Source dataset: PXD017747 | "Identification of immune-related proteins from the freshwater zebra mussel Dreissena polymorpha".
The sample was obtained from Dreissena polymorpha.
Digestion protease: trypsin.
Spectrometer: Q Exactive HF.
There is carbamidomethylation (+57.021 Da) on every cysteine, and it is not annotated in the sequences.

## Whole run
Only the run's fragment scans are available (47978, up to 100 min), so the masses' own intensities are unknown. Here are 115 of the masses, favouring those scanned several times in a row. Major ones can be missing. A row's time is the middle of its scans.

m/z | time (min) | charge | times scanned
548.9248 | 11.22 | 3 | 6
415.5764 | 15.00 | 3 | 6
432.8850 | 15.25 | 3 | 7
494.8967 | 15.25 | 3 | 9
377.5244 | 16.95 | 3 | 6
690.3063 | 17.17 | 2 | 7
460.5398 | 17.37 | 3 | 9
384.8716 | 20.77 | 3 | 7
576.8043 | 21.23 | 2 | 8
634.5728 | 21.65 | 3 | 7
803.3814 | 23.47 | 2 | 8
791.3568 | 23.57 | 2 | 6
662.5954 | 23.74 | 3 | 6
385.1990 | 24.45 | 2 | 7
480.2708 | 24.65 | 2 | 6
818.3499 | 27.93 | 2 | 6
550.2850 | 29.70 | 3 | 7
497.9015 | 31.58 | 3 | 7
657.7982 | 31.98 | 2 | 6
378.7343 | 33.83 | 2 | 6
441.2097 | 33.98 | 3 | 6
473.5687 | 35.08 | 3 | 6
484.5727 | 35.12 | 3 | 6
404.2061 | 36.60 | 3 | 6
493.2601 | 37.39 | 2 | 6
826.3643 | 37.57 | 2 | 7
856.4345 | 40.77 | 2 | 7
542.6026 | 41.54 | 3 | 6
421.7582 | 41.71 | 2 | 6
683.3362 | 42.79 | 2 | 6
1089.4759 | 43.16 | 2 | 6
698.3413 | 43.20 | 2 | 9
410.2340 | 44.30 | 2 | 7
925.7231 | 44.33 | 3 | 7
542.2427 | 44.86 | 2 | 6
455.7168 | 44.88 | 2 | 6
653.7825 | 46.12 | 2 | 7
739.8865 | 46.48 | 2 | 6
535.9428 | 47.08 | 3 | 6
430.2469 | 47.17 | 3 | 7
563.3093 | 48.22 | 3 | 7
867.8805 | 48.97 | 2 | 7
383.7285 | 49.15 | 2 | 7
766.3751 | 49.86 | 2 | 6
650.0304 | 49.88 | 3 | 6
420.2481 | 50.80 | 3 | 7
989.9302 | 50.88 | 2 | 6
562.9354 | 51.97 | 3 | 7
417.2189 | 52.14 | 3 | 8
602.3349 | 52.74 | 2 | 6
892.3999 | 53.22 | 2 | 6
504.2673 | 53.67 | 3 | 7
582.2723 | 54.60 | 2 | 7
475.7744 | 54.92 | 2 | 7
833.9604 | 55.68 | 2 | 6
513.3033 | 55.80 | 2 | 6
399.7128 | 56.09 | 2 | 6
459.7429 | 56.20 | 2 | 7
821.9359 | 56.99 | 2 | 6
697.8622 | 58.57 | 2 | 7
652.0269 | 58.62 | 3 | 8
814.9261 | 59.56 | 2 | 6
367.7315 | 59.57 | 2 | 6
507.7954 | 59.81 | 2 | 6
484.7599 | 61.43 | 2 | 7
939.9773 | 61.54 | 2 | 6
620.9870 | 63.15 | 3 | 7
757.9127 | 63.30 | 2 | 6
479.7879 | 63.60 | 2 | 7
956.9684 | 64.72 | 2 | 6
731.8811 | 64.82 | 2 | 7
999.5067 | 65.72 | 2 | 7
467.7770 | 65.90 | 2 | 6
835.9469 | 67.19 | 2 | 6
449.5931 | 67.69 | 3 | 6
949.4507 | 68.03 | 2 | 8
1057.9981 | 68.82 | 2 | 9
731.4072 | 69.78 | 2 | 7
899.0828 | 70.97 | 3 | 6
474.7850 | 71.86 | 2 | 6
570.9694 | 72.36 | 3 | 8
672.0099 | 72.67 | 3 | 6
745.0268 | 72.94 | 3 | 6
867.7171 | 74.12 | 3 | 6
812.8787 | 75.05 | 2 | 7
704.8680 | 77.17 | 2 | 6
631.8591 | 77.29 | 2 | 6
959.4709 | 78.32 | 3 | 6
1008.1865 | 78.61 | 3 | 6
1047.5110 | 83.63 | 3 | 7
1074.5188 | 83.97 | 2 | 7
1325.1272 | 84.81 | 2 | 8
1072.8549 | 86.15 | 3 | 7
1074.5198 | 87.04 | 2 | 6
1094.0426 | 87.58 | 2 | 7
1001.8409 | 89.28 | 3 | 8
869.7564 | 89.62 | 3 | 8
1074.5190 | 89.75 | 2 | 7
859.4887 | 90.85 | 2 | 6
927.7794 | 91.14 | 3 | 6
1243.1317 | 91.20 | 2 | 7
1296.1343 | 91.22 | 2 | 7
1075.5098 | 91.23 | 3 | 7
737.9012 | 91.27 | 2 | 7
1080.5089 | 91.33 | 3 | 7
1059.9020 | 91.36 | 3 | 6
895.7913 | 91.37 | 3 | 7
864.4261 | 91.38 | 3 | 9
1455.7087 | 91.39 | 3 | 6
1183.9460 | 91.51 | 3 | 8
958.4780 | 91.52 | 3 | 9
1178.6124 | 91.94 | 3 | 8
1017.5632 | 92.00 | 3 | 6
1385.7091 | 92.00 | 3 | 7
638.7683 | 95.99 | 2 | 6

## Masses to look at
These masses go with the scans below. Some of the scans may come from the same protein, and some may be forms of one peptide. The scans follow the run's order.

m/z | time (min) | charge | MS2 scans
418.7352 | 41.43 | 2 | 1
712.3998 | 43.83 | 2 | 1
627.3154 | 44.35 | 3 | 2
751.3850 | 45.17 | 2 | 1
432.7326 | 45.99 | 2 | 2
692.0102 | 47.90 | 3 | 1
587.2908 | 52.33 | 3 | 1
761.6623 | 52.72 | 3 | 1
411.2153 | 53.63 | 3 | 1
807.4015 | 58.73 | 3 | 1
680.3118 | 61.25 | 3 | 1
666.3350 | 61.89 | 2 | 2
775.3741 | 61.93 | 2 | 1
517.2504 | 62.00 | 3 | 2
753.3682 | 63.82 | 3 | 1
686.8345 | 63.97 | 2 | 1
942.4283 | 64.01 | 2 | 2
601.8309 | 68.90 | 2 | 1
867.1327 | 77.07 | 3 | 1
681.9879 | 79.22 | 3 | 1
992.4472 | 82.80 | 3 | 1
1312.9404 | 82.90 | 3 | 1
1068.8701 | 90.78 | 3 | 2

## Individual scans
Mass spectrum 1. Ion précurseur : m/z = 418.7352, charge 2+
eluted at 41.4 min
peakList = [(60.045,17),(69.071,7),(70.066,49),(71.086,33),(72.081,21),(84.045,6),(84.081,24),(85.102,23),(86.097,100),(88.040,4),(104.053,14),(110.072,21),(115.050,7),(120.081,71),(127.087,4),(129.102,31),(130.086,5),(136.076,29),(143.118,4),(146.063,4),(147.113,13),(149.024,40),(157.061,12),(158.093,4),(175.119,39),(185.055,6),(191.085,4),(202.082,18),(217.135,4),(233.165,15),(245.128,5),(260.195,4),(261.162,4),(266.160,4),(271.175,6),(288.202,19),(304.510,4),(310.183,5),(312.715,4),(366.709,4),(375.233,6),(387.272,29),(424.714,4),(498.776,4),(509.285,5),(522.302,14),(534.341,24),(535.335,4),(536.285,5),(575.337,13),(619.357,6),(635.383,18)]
Interpretation: SNTFVIR
Certainty: fairly high
Not ruled out: none close
Protein: non-specific serine/threonine protein kinase (DPMN_097458, A0A9D4LBT6)
Ions assigned:
175.119,y1+
288.202,y2+
387.272,y3+
534.341,y4+
635.383,y5+
202.082,b2+
158.093,y1-NH3+
271.175,y2-NH3+
366.709,y6-NH3++
185.055,b2-NH3+
60.045,a1+
72.081,immonium V
86.097,immonium L/I
120.081,immonium F

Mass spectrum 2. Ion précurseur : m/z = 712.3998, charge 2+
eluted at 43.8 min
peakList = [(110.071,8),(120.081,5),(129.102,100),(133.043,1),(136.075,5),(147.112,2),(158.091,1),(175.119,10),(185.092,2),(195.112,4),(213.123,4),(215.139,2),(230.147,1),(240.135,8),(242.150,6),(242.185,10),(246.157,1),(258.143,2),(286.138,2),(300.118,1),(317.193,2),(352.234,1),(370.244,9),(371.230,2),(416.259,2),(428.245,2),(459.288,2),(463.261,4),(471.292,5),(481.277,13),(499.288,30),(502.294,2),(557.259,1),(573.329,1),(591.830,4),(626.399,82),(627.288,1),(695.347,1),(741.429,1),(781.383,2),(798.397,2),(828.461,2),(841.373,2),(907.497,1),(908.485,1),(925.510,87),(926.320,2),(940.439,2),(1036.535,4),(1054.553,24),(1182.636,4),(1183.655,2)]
Interpretation: AGLKEPSDPLVAAR
Certainty: high
Not ruled out: none close
Protein: glutathione transferase (DPMN_049493, A0A9D4HLC6)
Ions assigned:
175.119,y1+
246.157,y2+
317.193,y3+
416.259,y4+
626.399,y6+
741.429,y7+
828.461,y8+
925.510,y9+
463.261,y9++
1054.553,y10+
1182.636,y11+
591.830,y11++
242.150,b3+
370.244,b4+
499.288,b5+
798.397,b8+
158.091,y1-NH3+
907.497,y9-H2O+
908.485,y9-NH3+
1036.535,y10-H2O+
352.234,b4-H2O+
481.277,b5-H2O+
781.383,b8-NH3+
471.292,a5+
185.092,int PS
240.135,int KE-H2O
242.185,int LK
258.143,int KE
300.118,int PSD
371.230,int LKE

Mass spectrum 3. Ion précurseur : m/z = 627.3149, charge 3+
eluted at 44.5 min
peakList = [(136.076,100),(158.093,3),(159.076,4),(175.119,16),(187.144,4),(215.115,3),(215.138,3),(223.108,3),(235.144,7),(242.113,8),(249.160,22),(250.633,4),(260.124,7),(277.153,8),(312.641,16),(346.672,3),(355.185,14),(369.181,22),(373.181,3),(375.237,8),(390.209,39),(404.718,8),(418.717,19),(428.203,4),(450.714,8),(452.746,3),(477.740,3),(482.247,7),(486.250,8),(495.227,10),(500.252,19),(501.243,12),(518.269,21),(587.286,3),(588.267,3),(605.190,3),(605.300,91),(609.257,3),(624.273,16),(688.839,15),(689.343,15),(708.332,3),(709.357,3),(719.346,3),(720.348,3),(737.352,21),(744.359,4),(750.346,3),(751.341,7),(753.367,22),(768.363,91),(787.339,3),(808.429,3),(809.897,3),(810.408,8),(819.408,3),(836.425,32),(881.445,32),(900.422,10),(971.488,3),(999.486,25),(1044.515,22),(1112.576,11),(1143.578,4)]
Interpretation: KNDHELVYLYSQGTGR
Certainty: high
Not ruled out: none close
Protein: C1q domain-containing protein (DPMN_104995, A0A9D4K0J0)
Ions assigned:
175.119,y1+
390.209,y4+
518.269,y5+
605.300,y6+
768.363,y7+
881.445,y8+
1044.515,y9+
1143.578,y10+
819.408,y14++
495.227,b4+
624.273,b5+
312.641,b5++
737.352,b6+
369.181,b6++
836.425,b7+
418.717,b7++
999.486,b8+
500.252,b8++
1112.576,b9+
158.093,y1-NH3+
215.115,y2-NH3+
373.181,y4-NH3+
501.243,y5-NH3+
250.633,y5-H2O++
587.286,y6-H2O+
588.267,y6-NH3+
750.346,y7-H2O+
751.341,y7-NH3+
753.367,y13-NH3++
719.346,b6-H2O+
709.357,a6+
808.429,a7+
971.488,a8+
159.076,int GT
249.160,int YL-CO
277.153,int YL
136.076,immonium Y

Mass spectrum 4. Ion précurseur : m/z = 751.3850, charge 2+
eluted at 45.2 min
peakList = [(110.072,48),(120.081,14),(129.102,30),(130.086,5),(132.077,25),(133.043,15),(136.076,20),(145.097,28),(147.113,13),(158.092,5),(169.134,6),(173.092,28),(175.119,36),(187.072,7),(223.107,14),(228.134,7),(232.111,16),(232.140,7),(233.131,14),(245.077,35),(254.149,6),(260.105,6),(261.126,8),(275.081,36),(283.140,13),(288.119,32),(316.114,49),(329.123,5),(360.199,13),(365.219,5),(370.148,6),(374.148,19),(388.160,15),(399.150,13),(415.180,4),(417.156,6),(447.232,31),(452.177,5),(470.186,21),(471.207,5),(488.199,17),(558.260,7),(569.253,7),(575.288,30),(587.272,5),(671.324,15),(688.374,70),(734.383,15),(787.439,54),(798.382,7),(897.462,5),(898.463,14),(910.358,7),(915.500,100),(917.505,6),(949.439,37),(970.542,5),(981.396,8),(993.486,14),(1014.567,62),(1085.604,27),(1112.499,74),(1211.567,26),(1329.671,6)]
Interpretation: TADEAVQVIQSGQR
Certainty: high
Not ruled out: none close
Protein: Acetyl-CoA hydrolase (DPMN_118907, A0A9D4GI90)
Ions assigned:
175.119,y1+
360.199,y3+
447.232,y4+
575.288,y5+
688.374,y6+
787.439,y7+
915.500,y8+
1014.567,y9+
1085.604,y10+
1329.671,y12+
173.092,b2+
288.119,b3+
417.156,b4+
488.199,b5+
587.272,b6+
158.092,y1-NH3+
558.260,y5-NH3+
898.463,y8-NH3+
399.150,b4-H2O+
470.186,b5-H2O+
569.253,b6-H2O+
145.097,a2+
187.072,int AD
228.134,int VQ
245.077,int DE
316.114,int ADE
415.180,int DEAV

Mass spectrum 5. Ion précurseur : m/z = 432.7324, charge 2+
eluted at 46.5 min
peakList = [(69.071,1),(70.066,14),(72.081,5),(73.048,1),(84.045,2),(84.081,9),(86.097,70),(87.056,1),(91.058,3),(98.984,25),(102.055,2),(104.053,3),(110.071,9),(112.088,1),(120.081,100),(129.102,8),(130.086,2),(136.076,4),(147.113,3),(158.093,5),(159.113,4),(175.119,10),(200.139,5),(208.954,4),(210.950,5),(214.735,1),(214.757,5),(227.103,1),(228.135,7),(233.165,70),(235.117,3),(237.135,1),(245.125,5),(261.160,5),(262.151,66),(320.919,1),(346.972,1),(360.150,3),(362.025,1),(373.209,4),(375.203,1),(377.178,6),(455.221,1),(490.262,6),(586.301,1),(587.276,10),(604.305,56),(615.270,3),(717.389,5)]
Interpretation: FLNLSDR
Certainty: medium
Not ruled out: FLNLDSR [very low]
Protein: VLRF1 domain-containing protein (DPMN_062728, A0A9D4CA16), if the peptide is right
Ions assigned (top candidate):
175.119,y1+
377.178,y3+
490.262,y4+
604.305,y5+
717.389,y6+
261.160,b2+
375.203,b3+
158.093,y1-NH3+
360.150,y3-NH3+
587.276,y5-NH3+
233.165,a2+
200.139,int LN-CO
228.135,int LN
86.097,immonium L/I
87.056,immonium N
112.088,immonium R-NH3
120.081,immonium F

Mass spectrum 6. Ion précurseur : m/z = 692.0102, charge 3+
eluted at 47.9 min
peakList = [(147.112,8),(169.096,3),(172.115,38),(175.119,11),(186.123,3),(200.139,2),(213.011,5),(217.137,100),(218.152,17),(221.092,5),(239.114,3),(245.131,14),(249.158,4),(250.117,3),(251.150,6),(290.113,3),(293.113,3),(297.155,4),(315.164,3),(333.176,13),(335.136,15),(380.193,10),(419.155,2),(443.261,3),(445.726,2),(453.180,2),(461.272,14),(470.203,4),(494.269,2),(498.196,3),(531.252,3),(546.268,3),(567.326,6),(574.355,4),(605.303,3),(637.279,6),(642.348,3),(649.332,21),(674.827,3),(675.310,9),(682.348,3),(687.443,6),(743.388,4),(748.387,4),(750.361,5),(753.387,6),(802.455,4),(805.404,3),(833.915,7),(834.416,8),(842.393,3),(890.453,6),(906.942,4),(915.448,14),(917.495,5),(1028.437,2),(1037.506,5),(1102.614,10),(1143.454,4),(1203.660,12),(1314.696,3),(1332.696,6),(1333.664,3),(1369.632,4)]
Interpretation: MIYGNYETGKDDLIKDAK
Certainty: high
Not ruled out: none close
Protein: glutathione transferase (DPMN_049493, A0A9D4HLC6)
Ions assigned:
147.112,y1+
218.152,y2+
333.176,y3+
461.272,y4+
574.355,y5+
687.443,y6+
802.455,y7+
917.495,y8+
1102.614,y10+
1203.660,y11+
1332.696,y12+
748.387,y13++
805.404,y14++
833.915,y15++
915.448,y16++
245.131,b2+
200.139,y2-H2O+
315.164,y3-H2O+
443.261,y4-H2O+
1314.696,y12-H2O+
906.942,y16-NH3++
217.137,a2+
1037.506,parent++
186.123,int GK
221.092,int YG
293.113,int YE
335.136,int YGN
498.196,int YGNY
834.416,y15++ isotope

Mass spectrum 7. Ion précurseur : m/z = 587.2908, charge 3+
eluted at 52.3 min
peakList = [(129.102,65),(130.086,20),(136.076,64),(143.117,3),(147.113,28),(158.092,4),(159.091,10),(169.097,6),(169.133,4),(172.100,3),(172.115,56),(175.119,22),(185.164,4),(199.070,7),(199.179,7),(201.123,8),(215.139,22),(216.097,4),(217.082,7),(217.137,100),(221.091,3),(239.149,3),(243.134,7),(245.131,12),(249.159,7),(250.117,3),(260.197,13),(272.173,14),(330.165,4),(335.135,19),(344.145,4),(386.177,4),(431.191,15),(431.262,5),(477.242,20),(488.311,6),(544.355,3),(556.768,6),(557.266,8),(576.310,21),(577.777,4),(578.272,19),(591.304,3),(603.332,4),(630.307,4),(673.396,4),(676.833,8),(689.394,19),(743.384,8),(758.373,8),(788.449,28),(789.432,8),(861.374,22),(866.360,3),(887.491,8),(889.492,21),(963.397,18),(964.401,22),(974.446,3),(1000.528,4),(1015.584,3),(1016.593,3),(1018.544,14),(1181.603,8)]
Compared with scan 6, the neutral mass is about 314.16 Da lighter. Shared peaks include that scan's b2+ and y1+. Moved by the same mass: that scan's y5+ to 260.197 (y2+ here), y8+ to 603.332 (y5+ here), y10+ to 788.449 (y7+ here), y11+ to 889.492 (y8+ here), y12+ to 1018.544 (y9+ here).
Interpretation: MIYGNYETGKDDLIK
Certainty: high
Not ruled out: none close
Protein: glutathione transferase (DPMN_049493, A0A9D4HLC6)
Ions assigned:
147.113,y1+
260.197,y2+
488.311,y4+
603.332,y5+
788.449,y7+
889.492,y8+
1018.544,y9+
1181.603,y10+
591.304,y10++
676.833,y12++
758.373,y13++
245.131,b2+
129.102,y1-H2O+
130.086,y1-NH3+
1000.528,y9-H2O+
217.137,a2+
335.135,int YGN
344.145,int DDL
136.076,immonium Y

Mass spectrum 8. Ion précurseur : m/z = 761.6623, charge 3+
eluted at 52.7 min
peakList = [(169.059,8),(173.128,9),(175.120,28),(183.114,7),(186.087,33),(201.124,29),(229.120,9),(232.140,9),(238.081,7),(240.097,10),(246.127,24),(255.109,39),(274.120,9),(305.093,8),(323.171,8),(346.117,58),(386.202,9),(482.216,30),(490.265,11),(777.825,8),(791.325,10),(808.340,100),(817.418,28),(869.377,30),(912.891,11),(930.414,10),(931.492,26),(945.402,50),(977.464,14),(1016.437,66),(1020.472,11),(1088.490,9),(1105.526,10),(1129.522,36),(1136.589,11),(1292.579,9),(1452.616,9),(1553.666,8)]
Interpretation: ANCLSPSTCYIAHPNDCFR
Certainty: high
Not ruled out: none close
Protein: Chitin-binding type-2 domain-containing protein (DPMN_058598, A0A9D4C2B9)
Ions assigned:
175.120,y1+
482.216,y3+
808.340,y6+
945.402,y7+
1016.437,y8+
1129.522,y9+
1292.579,y10+
1452.616,y11+
1553.666,y12+
869.377,y14++
912.891,y15++
186.087,b2+
346.117,b3+
169.059,b2-NH3+
173.128,int LS-CO
183.114,int LS-H2O
201.124,int LS
246.127,int CL-CO
274.120,int CL

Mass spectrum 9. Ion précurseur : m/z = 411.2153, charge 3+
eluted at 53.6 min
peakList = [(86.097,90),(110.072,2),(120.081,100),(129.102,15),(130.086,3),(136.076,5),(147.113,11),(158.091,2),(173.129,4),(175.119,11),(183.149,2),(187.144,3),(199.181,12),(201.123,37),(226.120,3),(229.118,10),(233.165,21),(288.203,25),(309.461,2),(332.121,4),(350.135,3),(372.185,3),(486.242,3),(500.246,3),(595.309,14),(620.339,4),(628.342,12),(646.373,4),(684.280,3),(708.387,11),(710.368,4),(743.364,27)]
Interpretation: no reliable match

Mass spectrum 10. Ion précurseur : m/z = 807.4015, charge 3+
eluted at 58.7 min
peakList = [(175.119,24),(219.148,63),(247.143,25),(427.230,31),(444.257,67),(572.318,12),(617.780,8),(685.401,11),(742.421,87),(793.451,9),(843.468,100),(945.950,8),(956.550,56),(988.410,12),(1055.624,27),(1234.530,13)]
Interpretation: FVDTNDGNKNEMVITGLQPATR
Certainty: fairly high
Not ruled out: none close
Protein: Fibronectin type-III domain-containing protein (DPMN_105112, A0A9D4HCR4)
Ions assigned:
175.119,y1+
444.257,y4+
572.318,y5+
685.401,y6+
742.421,y7+
843.468,y8+
956.550,y9+
1055.624,y10+
247.143,b2+
1234.530,b11+
617.780,b11++
427.230,y4-NH3+
219.148,a2+

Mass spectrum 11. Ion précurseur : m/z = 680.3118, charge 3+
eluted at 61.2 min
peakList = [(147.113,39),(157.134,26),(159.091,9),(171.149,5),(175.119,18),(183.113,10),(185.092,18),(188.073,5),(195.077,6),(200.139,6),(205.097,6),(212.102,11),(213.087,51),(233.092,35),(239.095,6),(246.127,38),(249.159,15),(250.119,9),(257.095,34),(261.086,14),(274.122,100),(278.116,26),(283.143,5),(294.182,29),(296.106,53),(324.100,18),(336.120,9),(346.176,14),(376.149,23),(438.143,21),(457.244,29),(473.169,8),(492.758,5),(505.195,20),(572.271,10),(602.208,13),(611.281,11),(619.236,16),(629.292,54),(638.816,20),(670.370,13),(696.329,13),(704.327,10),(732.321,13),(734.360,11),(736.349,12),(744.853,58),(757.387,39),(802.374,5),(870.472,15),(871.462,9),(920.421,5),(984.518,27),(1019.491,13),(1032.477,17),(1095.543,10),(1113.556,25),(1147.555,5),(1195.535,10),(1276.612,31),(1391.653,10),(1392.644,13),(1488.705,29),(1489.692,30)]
Interpretation: LCYNPDYENLKGDYFK
Certainty: high
Not ruled out: none close
Protein: glutathione transferase (DPMN_000426, A0A9D4MI44)
Ions assigned:
147.113,y1+
294.182,y2+
457.244,y3+
572.271,y4+
629.292,y5+
757.387,y6+
870.472,y7+
984.518,y8+
492.758,y8++
1113.556,y9+
1276.612,y10+
638.816,y10++
1391.653,y11+
696.329,y11++
1488.705,y12+
744.853,y12++
274.122,b2+
611.281,y5-H2O+
1095.543,y9-H2O+
246.127,a2+
185.092,int PD-CO
212.102,int NP
213.087,int PD
250.119,int YN-CO
278.116,int YN
296.106,int CY-CO
324.100,int CY
336.120,int GDY
376.149,int PDY
438.143,int CYN
505.195,int PDYE
619.236,int PDYEN
732.321,int PDYENL
1392.644,y11+ isotope

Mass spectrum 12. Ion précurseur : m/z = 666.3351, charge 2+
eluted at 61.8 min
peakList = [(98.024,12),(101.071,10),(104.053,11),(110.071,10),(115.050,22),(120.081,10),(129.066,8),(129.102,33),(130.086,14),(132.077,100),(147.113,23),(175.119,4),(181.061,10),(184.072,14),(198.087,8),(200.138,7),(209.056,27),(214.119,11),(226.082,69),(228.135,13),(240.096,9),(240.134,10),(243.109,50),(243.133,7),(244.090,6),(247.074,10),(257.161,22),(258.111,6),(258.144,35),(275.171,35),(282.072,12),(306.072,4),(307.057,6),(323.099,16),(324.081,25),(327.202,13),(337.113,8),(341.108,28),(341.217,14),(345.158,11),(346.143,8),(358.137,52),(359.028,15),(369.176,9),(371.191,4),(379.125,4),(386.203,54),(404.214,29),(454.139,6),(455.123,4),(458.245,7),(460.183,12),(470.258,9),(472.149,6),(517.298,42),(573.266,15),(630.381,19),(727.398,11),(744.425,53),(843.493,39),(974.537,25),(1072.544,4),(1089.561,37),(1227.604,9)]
Interpretation: NQDMVNLLEQK
Certainty: high
Not ruled out: none close
Protein: C1q domain-containing protein (DPMN_104995, A0A9D4K0J0)
Ions assigned:
147.113,y1+
275.171,y2+
404.214,y3+
517.298,y4+
630.381,y5+
744.425,y6+
843.493,y7+
974.537,y8+
1089.561,y9+
243.109,b2+
358.137,b3+
129.102,y1-H2O+
130.086,y1-NH3+
257.161,y2-H2O+
258.144,y2-NH3+
386.203,y3-H2O+
727.398,y6-NH3+
1072.544,y9-NH3+
226.082,b2-NH3+
341.108,b3-NH3+
472.149,b4-NH3+
200.138,int NL-CO
214.119,int VN
228.135,int NL
243.133,int LE
247.074,int DM
327.202,int VNL
341.217,int NLL
345.158,int MVN
346.143,int DMV
371.191,int LEQ
458.245,int MVNL
460.183,int DMVN
470.258,int NLLE
101.071,immonium Q
104.053,immonium M

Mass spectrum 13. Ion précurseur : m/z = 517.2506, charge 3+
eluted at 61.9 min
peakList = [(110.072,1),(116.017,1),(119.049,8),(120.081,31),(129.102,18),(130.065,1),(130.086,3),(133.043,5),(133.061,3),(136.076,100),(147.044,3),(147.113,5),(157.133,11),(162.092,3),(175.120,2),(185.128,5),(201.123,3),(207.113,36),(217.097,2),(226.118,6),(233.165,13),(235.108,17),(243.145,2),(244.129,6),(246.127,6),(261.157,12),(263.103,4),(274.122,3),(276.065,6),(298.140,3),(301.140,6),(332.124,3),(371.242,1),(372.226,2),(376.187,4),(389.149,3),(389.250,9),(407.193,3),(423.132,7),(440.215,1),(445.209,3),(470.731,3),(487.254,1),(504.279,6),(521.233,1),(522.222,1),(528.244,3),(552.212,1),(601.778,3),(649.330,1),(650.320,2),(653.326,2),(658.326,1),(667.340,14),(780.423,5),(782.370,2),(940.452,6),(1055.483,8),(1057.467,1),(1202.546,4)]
Interpretation: YALFDCIYDKNK
Certainty: high
Not ruled out: none close
Protein: ADF-H domain-containing protein (DPMN_051335, A0A9D4CIT1)
Ions assigned:
147.113,y1+
261.157,y2+
389.250,y3+
504.279,y4+
667.340,y5+
780.423,y6+
940.452,y7+
470.731,y7++
1055.483,y8+
528.244,y8++
1202.546,y9+
601.778,y9++
658.326,y10++
235.108,b2+
129.102,y1-H2O+
130.086,y1-NH3+
243.145,y2-H2O+
244.129,y2-NH3+
371.242,y3-H2O+
372.226,y3-NH3+
487.254,y4-NH3+
649.330,y5-H2O+
650.320,y5-NH3+
217.097,b2-H2O+
207.113,a2+
157.133,int AL-CO
185.128,int AL
246.127,int CI-CO
263.103,int FD
274.122,int CI
276.065,int DC
376.187,int LFD
389.149,int DCI
407.193,int YDK
423.132,int FDC
521.233,int YDKN
552.212,int DCIY
120.081,immonium F
133.043,immonium C(cam)
136.076,immonium Y

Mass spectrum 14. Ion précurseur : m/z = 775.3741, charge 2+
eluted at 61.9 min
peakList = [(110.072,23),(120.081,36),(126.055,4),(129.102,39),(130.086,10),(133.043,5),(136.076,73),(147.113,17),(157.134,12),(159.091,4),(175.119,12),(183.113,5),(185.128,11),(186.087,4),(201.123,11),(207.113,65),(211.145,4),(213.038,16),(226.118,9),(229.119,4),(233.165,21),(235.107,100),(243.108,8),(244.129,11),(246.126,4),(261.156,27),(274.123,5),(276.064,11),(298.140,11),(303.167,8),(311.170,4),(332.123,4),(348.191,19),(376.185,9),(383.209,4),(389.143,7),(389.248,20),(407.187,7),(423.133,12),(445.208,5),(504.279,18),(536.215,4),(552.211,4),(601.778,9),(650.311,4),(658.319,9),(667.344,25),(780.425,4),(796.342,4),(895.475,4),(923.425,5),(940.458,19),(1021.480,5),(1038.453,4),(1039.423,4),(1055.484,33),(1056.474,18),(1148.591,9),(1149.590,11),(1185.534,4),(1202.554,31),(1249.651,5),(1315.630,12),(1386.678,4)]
The same neutral mass as scan 13, in a different charge state and at about the same time. Shared peaks include that scan's y4+, y5+, y6+, y7+, y8+, y9+, y9++ and y10++.
Interpretation: YALFDCIYDKNK
Certainty: high
Not ruled out: none close
Protein: ADF-H domain-containing protein (DPMN_051335, A0A9D4CIT1)
Ions assigned:
147.113,y1+
261.156,y2+
389.248,y3+
504.279,y4+
667.344,y5+
780.425,y6+
940.458,y7+
1055.484,y8+
1202.554,y9+
601.778,y9++
1315.630,y10+
658.319,y10++
1386.678,y11+
235.107,b2+
348.191,b3+
129.102,y1-H2O+
130.086,y1-NH3+
244.129,y2-NH3+
650.311,y5-NH3+
923.425,y7-NH3+
1038.453,y8-NH3+
1185.534,y9-NH3+
207.113,a2+
157.134,int AL-CO
185.128,int AL
246.126,int CI-CO
274.123,int CI
276.064,int DC
376.185,int LFD
423.133,int FDC
536.215,int LFDC
552.211,int DCIY
120.081,immonium F
133.043,immonium C(cam)
136.076,immonium Y

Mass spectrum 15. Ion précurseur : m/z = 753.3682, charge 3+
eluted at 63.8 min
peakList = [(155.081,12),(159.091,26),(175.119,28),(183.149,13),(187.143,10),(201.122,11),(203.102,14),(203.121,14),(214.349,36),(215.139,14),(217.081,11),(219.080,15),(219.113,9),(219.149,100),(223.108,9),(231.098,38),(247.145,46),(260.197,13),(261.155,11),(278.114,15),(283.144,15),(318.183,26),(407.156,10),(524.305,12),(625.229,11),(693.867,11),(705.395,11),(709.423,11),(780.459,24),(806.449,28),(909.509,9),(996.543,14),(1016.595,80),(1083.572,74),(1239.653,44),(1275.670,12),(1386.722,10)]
Interpretation: unknown

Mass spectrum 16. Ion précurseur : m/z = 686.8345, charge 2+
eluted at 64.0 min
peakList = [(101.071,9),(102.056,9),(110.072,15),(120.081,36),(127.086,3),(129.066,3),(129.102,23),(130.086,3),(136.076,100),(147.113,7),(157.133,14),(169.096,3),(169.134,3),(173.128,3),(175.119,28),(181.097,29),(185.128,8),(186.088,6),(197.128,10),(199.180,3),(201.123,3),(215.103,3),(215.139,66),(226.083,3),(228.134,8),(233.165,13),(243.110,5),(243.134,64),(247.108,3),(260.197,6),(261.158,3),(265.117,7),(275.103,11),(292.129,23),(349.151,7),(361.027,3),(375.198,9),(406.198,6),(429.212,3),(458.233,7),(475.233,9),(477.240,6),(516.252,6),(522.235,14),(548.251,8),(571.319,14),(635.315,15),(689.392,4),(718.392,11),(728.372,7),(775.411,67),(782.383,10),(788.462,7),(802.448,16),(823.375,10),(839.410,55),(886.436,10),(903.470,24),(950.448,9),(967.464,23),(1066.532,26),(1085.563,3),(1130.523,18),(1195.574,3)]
Interpretation: LEYQGFLM(ox)AER
Certainty: high
Not ruled out: none close
Protein: Uncharacterized protein (DPMN_096613, A0A9D4LA69)
Ions assigned:
175.119,y1+
375.198,y3+
522.235,y4+
635.315,y5+
782.383,y6+
839.410,y7+
967.464,y8+
1130.523,y9+
243.134,b2+
406.198,b3+
458.233,y4-CH4SO+
571.319,y5-CH4SO+
718.392,y6-CH4SO+
775.411,y7-CH4SO+
903.470,y8-CH4SO+
950.448,y8-NH3+
475.233,y8-H2O++
1066.532,y9-CH4SO+
1195.574,y10-CH4SO+
516.252,b4-H2O+
215.139,a2+
186.088,int QG
233.165,int FL-CO
261.158,int FL
292.129,int YQ
349.151,int YQG
101.071,immonium Q
102.056,immonium E
120.081,immonium F
136.076,immonium Y

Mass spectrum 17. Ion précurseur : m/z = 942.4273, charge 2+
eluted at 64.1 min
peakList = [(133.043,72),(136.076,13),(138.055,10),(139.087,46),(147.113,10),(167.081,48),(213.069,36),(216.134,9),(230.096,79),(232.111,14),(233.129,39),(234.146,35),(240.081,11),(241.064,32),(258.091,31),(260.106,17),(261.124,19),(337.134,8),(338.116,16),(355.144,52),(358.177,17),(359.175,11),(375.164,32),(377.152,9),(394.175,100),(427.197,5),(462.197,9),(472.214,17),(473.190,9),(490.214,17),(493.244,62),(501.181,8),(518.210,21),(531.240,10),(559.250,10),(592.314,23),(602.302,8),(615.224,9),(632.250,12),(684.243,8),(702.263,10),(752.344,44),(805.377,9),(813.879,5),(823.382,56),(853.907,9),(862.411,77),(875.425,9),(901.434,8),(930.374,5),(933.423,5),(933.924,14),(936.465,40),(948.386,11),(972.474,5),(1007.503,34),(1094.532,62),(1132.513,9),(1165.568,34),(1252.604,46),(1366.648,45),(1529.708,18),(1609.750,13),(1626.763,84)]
Interpretation: CPPYNSASALACVVCSK
Certainty: high
Not ruled out: none close
Protein: Uncharacterized protein (DPMN_096613, A0A9D4LA69)
Ions assigned:
147.113,y1+
234.146,y2+
394.175,y3+
493.244,y4+
592.314,y5+
752.344,y6+
823.382,y7+
936.465,y8+
1007.503,y9+
1094.532,y10+
1165.568,y11+
1252.604,y12+
1366.648,y13+
1529.708,y14+
1626.763,y15+
813.879,y15++
862.411,y16++
258.091,b2+
355.144,b3+
518.210,b4+
632.250,b5+
948.386,b9+
1132.513,b11+
216.134,y2-H2O+
377.152,y3-NH3+
805.377,y7-H2O+
1609.750,y15-NH3+
240.081,b2-H2O+
337.134,b3-H2O+
615.224,b5-NH3+
930.374,b9-H2O+
133.043,a1+
230.096,a2+
490.214,a4+
933.423,parent-H2O++
232.111,int CV-CO
233.129,int PY-CO
260.106,int CV
261.124,int PY
358.177,int PPY
359.175,int CVV
375.164,int PYN
462.197,int PYNS
559.250,int PPYNS
136.076,immonium Y

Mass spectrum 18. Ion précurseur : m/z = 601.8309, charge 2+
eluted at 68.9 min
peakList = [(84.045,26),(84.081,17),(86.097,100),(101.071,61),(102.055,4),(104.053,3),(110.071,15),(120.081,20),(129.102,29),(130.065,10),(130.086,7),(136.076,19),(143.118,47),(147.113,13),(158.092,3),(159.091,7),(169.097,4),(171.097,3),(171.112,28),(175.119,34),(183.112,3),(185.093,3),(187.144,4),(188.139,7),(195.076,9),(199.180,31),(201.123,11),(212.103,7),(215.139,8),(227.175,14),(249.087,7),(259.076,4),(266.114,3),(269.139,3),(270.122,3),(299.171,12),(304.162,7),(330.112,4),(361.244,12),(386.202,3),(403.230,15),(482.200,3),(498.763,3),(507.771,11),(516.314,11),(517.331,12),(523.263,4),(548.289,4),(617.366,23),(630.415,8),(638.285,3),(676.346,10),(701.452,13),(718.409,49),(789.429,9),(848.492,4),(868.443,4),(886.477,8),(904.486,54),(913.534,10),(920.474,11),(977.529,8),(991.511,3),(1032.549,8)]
Interpretation: GLQWTTIVER
Certainty: high
Not ruled out: none close
Protein: non-specific serine/threonine protein kinase (DPMN_097458, A0A9D4LBT6)
Ions assigned:
175.119,y1+
304.162,y2+
403.230,y3+
516.314,y4+
617.366,y5+
718.409,y6+
904.486,y7+
1032.549,y8+
171.112,b2+
299.171,b3+
158.092,y1-NH3+
386.202,y3-NH3+
886.477,y7-H2O+
507.771,y8-H2O++
143.118,a2+
187.144,int TI-CO
215.139,int TI
84.045,immonium E-H2O
86.097,immonium L/I
101.071,immonium Q
102.055,immonium E
159.091,immonium W

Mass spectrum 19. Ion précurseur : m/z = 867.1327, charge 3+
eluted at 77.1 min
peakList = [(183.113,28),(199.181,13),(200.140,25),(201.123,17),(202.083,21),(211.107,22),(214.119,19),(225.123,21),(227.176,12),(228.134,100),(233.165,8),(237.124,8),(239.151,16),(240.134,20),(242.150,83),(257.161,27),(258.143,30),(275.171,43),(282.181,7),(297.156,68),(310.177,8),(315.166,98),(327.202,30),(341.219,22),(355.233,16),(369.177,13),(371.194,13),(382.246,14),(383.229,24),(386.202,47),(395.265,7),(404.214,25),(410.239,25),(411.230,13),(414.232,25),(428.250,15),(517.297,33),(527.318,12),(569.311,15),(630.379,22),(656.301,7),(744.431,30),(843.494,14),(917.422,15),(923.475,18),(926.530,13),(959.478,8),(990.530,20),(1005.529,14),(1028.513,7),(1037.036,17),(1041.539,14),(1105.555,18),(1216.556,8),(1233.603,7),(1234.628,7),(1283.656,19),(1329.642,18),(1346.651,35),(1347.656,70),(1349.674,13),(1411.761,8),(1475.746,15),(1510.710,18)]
Compared with scan 12, the neutral mass is about 1267.72 Da heavier. Recurring here: scan 12's y2+, y3+, y4+, y5+, y6+ and y7+.
Interpretation: INSLVNLLEQKNQDM(ox)VNLLEQK
Certainty: high
Not ruled out: none close
Protein: C1q domain-containing protein (DPMN_104995, A0A9D4K0J0)
Ions assigned:
275.171,y2+
404.214,y3+
517.297,y4+
630.379,y5+
744.431,y6+
843.494,y7+
990.530,y8+
1105.555,y9+
1233.603,y10+
1347.656,y11+
1475.746,y12+
923.475,y15++
1037.036,y17++
228.134,b2+
315.166,b3+
428.250,b4+
527.318,b5+
257.161,y2-H2O+
258.143,y2-NH3+
386.202,y3-H2O+
926.530,y8-CH4SO+
1283.656,y11-CH4SO+
1329.642,y11-H2O+
1411.761,y12-CH4SO+
1028.513,y17-NH3++
211.107,b2-NH3+
297.156,b3-H2O+
410.239,b4-H2O+
200.140,a2+
183.113,int SL-H2O
199.181,int LL-CO
201.123,int SL
202.083,int NS
214.119,int VN
227.176,int LL
327.202,int LVN
341.219,int NLL
371.194,int LEQ
414.232,int NSLV

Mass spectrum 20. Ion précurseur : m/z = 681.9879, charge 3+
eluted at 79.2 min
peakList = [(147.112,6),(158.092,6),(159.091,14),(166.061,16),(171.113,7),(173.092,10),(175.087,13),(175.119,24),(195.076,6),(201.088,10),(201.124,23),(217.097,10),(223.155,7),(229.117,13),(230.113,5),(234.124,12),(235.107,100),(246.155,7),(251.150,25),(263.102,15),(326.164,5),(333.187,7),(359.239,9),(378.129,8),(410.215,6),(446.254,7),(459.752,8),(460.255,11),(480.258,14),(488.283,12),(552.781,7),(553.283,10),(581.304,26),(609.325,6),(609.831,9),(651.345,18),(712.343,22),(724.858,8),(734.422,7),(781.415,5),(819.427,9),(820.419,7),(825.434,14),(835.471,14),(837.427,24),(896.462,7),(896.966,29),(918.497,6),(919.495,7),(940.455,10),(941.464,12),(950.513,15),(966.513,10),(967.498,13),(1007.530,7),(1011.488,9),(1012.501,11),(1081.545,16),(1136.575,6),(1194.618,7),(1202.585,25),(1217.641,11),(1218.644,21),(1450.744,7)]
Interpretation: no confident match

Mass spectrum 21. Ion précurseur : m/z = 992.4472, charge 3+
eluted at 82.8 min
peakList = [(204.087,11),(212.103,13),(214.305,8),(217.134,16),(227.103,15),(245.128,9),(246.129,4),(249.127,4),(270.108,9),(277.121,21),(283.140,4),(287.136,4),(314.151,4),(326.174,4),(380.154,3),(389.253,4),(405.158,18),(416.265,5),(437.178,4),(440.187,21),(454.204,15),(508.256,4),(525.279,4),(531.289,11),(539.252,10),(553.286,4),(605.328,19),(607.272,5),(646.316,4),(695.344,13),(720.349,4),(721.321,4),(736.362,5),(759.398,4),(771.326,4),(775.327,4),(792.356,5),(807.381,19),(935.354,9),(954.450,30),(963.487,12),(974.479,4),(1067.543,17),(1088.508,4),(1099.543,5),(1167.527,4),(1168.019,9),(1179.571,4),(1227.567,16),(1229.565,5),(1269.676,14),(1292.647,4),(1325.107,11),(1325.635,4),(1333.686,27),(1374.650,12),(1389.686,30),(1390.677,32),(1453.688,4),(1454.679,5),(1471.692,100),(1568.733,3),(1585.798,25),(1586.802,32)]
Interpretation: YTDNLNACPNANGVPFCLFSDSETLR
Certainty: fairly high
Not ruled out: none close
Protein: Uncharacterized protein (DPMN_001921, A0A9D4RQR9)
Ions assigned:
389.253,y3+
605.328,y5+
720.349,y6+
807.381,y7+
954.450,y8+
1067.543,y9+
1227.567,y10+
1374.650,y11+
1471.692,y12+
736.362,y12++
607.272,b5+
721.321,b6+
792.356,b7+
1453.688,y12-H2O+
1454.679,y12-NH3+
775.327,b7-NH3+
935.354,b8-NH3+
283.140,int PNA
405.158,int PFC
454.204,int PNANG

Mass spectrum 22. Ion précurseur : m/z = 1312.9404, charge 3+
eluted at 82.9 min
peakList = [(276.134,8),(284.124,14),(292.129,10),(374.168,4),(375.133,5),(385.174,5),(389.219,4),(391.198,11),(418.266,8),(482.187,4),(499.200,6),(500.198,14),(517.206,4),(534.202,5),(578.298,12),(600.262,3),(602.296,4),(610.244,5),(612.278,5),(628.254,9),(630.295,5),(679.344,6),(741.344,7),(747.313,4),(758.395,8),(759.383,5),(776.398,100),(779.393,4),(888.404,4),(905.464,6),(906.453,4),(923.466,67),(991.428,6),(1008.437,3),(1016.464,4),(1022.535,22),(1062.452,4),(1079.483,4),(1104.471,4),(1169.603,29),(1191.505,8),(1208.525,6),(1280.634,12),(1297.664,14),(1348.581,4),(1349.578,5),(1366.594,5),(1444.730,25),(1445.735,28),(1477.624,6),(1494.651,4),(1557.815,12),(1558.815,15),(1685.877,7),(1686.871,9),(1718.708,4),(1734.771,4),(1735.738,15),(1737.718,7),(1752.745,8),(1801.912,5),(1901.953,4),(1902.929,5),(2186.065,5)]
Interpretation: QYVCVDKDAESAQGSNPADTDGALFQFVFPTCGTLK
Certainty: high
Not ruled out: none close
Protein: Uncharacterized protein (DPMN_096613, A0A9D4LA69)
Ions assigned:
418.266,y4+
578.298,y5+
679.344,y6+
776.398,y7+
923.466,y8+
1022.535,y9+
1169.603,y10+
1297.664,y11+
1444.730,y12+
1557.815,y13+
1685.877,y15+
1901.953,y17+
292.129,b2+
391.198,b3+
1008.437,b8+
1079.483,b9+
1208.525,b10+
1366.594,b12+
1494.651,b13+
1752.745,b16+
1280.634,y11-NH3+
374.168,b3-NH3+
534.202,b4-NH3+
747.313,b6-H2O+
991.428,b8-NH3+
1062.452,b9-NH3+
1191.505,b10-NH3+
1348.581,b12-H2O+
1349.578,b12-NH3+
1477.624,b13-NH3+
1735.738,b16-NH3+
276.134,int FQ
284.124,int PAD
375.133,int CVD
385.174,int PADT
389.219,int LFQ
500.198,int PADTD
517.206,int PTCGT
630.295,int PTCGTL
1445.735,y12+ isotope
1558.815,y13+ isotope
1686.871,y15+ isotope

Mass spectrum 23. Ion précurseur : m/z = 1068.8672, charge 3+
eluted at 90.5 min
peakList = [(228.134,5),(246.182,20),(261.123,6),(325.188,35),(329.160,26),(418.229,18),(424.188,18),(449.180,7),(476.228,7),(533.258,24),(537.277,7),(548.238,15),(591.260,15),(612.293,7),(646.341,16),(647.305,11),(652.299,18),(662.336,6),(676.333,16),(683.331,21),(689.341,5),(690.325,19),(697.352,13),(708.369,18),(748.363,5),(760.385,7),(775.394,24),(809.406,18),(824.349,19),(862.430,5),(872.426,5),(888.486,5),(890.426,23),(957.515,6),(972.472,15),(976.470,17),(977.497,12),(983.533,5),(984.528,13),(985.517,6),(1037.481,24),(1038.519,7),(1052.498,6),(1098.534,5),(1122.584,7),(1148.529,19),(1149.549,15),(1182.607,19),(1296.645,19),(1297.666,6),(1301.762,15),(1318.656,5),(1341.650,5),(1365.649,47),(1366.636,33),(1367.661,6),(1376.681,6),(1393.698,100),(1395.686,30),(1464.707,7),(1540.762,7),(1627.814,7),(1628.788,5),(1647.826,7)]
Interpretation: AAWFDVKPSFTDVLSFPNLPYYIDGDVK
Certainty: high
Not ruled out: none close
Protein: glutathione transferase (DPMN_000426, A0A9D4MI44)
Ions assigned:
246.182,y2+
418.229,y4+
533.258,y5+
646.341,y6+
809.406,y7+
972.472,y8+
1182.607,y10+
1296.645,y11+
1393.698,y12+
697.352,y12++
1540.762,y13+
1627.814,y14+
329.160,b3+
476.228,b4+
591.260,b5+
690.325,b6+
1365.649,b12+
683.331,b12++
1464.707,b13+
1052.498,y9-NH3+
1376.681,y12-NH3+
862.430,y15-NH3++
1647.826,b15-NH3+
228.134,int NL
261.123,int PY
325.188,int PNL
424.188,int PYY
449.180,int WFD
548.238,int PSFTD
647.305,int PSFTDV
652.299,int PYYID
748.363,int PNLPYY

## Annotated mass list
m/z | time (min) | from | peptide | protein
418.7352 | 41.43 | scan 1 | SNTFVIR | non-specific serine/threonine protein kinase (A0A9D4LBT6)
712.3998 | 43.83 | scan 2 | AGLKEPSDPLVAAR | glutathione transferase (A0A9D4HLC6)
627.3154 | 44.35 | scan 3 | KNDHELVYLYSQGTGR | C1q domain-containing protein (A0A9D4K0J0)
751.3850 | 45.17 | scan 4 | TADEAVQVIQSGQR | Acetyl-CoA hydrolase (A0A9D4GI90)
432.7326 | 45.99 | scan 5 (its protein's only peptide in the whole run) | FLNLSDR (uncertain) | VLRF1 domain-containing protein (A0A9D4CA16), if the peptide is right (rests on one peptide)
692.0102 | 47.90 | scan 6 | MIYGNYETGKDDLIKDAK | glutathione transferase (A0A9D4HLC6)
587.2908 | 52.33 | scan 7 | MIYGNYETGKDDLIK | glutathione transferase (A0A9D4HLC6)
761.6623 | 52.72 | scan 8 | ANCLSPSTCYIAHPNDCFR | Chitin-binding type-2 domain-containing protein (A0A9D4C2B9)
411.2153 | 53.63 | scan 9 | no label | -
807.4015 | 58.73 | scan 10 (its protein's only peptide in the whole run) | FVDTNDGNKNEMVITGLQPATR | Fibronectin type-III domain-containing protein (A0A9D4HCR4) (rests on one peptide)
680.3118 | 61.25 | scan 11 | LCYNPDYENLKGDYFK | glutathione transferase (A0A9D4MI44)
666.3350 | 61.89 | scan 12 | NQDMVNLLEQK | C1q domain-containing protein (A0A9D4K0J0)
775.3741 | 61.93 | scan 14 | YALFDCIYDKNK | ADF-H domain-containing protein (A0A9D4CIT1)
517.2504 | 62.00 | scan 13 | YALFDCIYDKNK | ADF-H domain-containing protein (A0A9D4CIT1)
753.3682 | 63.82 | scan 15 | no label | -
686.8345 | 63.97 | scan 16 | LEYQGFLM(ox)AER | Uncharacterized protein (A0A9D4LA69)
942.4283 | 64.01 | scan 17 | CPPYNSASALACVVCSK | Uncharacterized protein (A0A9D4LA69)
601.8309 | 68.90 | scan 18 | GLQWTTIVER | non-specific serine/threonine protein kinase (A0A9D4LBT6)
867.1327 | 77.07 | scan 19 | INSLVNLLEQKNQDM(ox)VNLLEQK | C1q domain-containing protein (A0A9D4K0J0)
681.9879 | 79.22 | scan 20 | no label | -
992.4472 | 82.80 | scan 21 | YTDNLNACPNANGVPFCLFSDSETLR | Uncharacterized protein (A0A9D4RQR9)
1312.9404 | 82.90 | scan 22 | QYVCVDKDAESAQGSNPADTDGALFQFVFPTCGTLK | Uncharacterized protein (A0A9D4LA69)
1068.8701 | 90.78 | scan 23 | AAWFDVKPSFTDVLSFPNLPYYIDGDVK | glutathione transferase (A0A9D4MI44)

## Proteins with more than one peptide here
- Scans 1 and 18: 2 peptides of non-specific serine/threonine protein kinase (DPMN_097458, A0A9D4LBT6). These scans cover residues 71-87 of its 486 residues.
- Scans 2, 6 and 7: 3 peptides of glutathione transferase (DPMN_049493, A0A9D4HLC6). These scans cover residues 139-152 and 170-187 of its 542 residues.
- Scans 3, 12 and 19: 3 peptides of C1q domain-containing protein (DPMN_104995, A0A9D4K0J0). These scans cover residues 12-33 and 167-182 of its 202 residues.
- Scans 11 and 23: 2 peptides of glutathione transferase (DPMN_000426, A0A9D4MI44). These scans cover residues 16-43 and 88-103 of its 190 residues.
- Scans 16, 17 and 22: 3 peptides of Uncharacterized protein (DPMN_096613, A0A9D4LA69). These scans cover residues 152-162 and 170-222 of its 223 residues.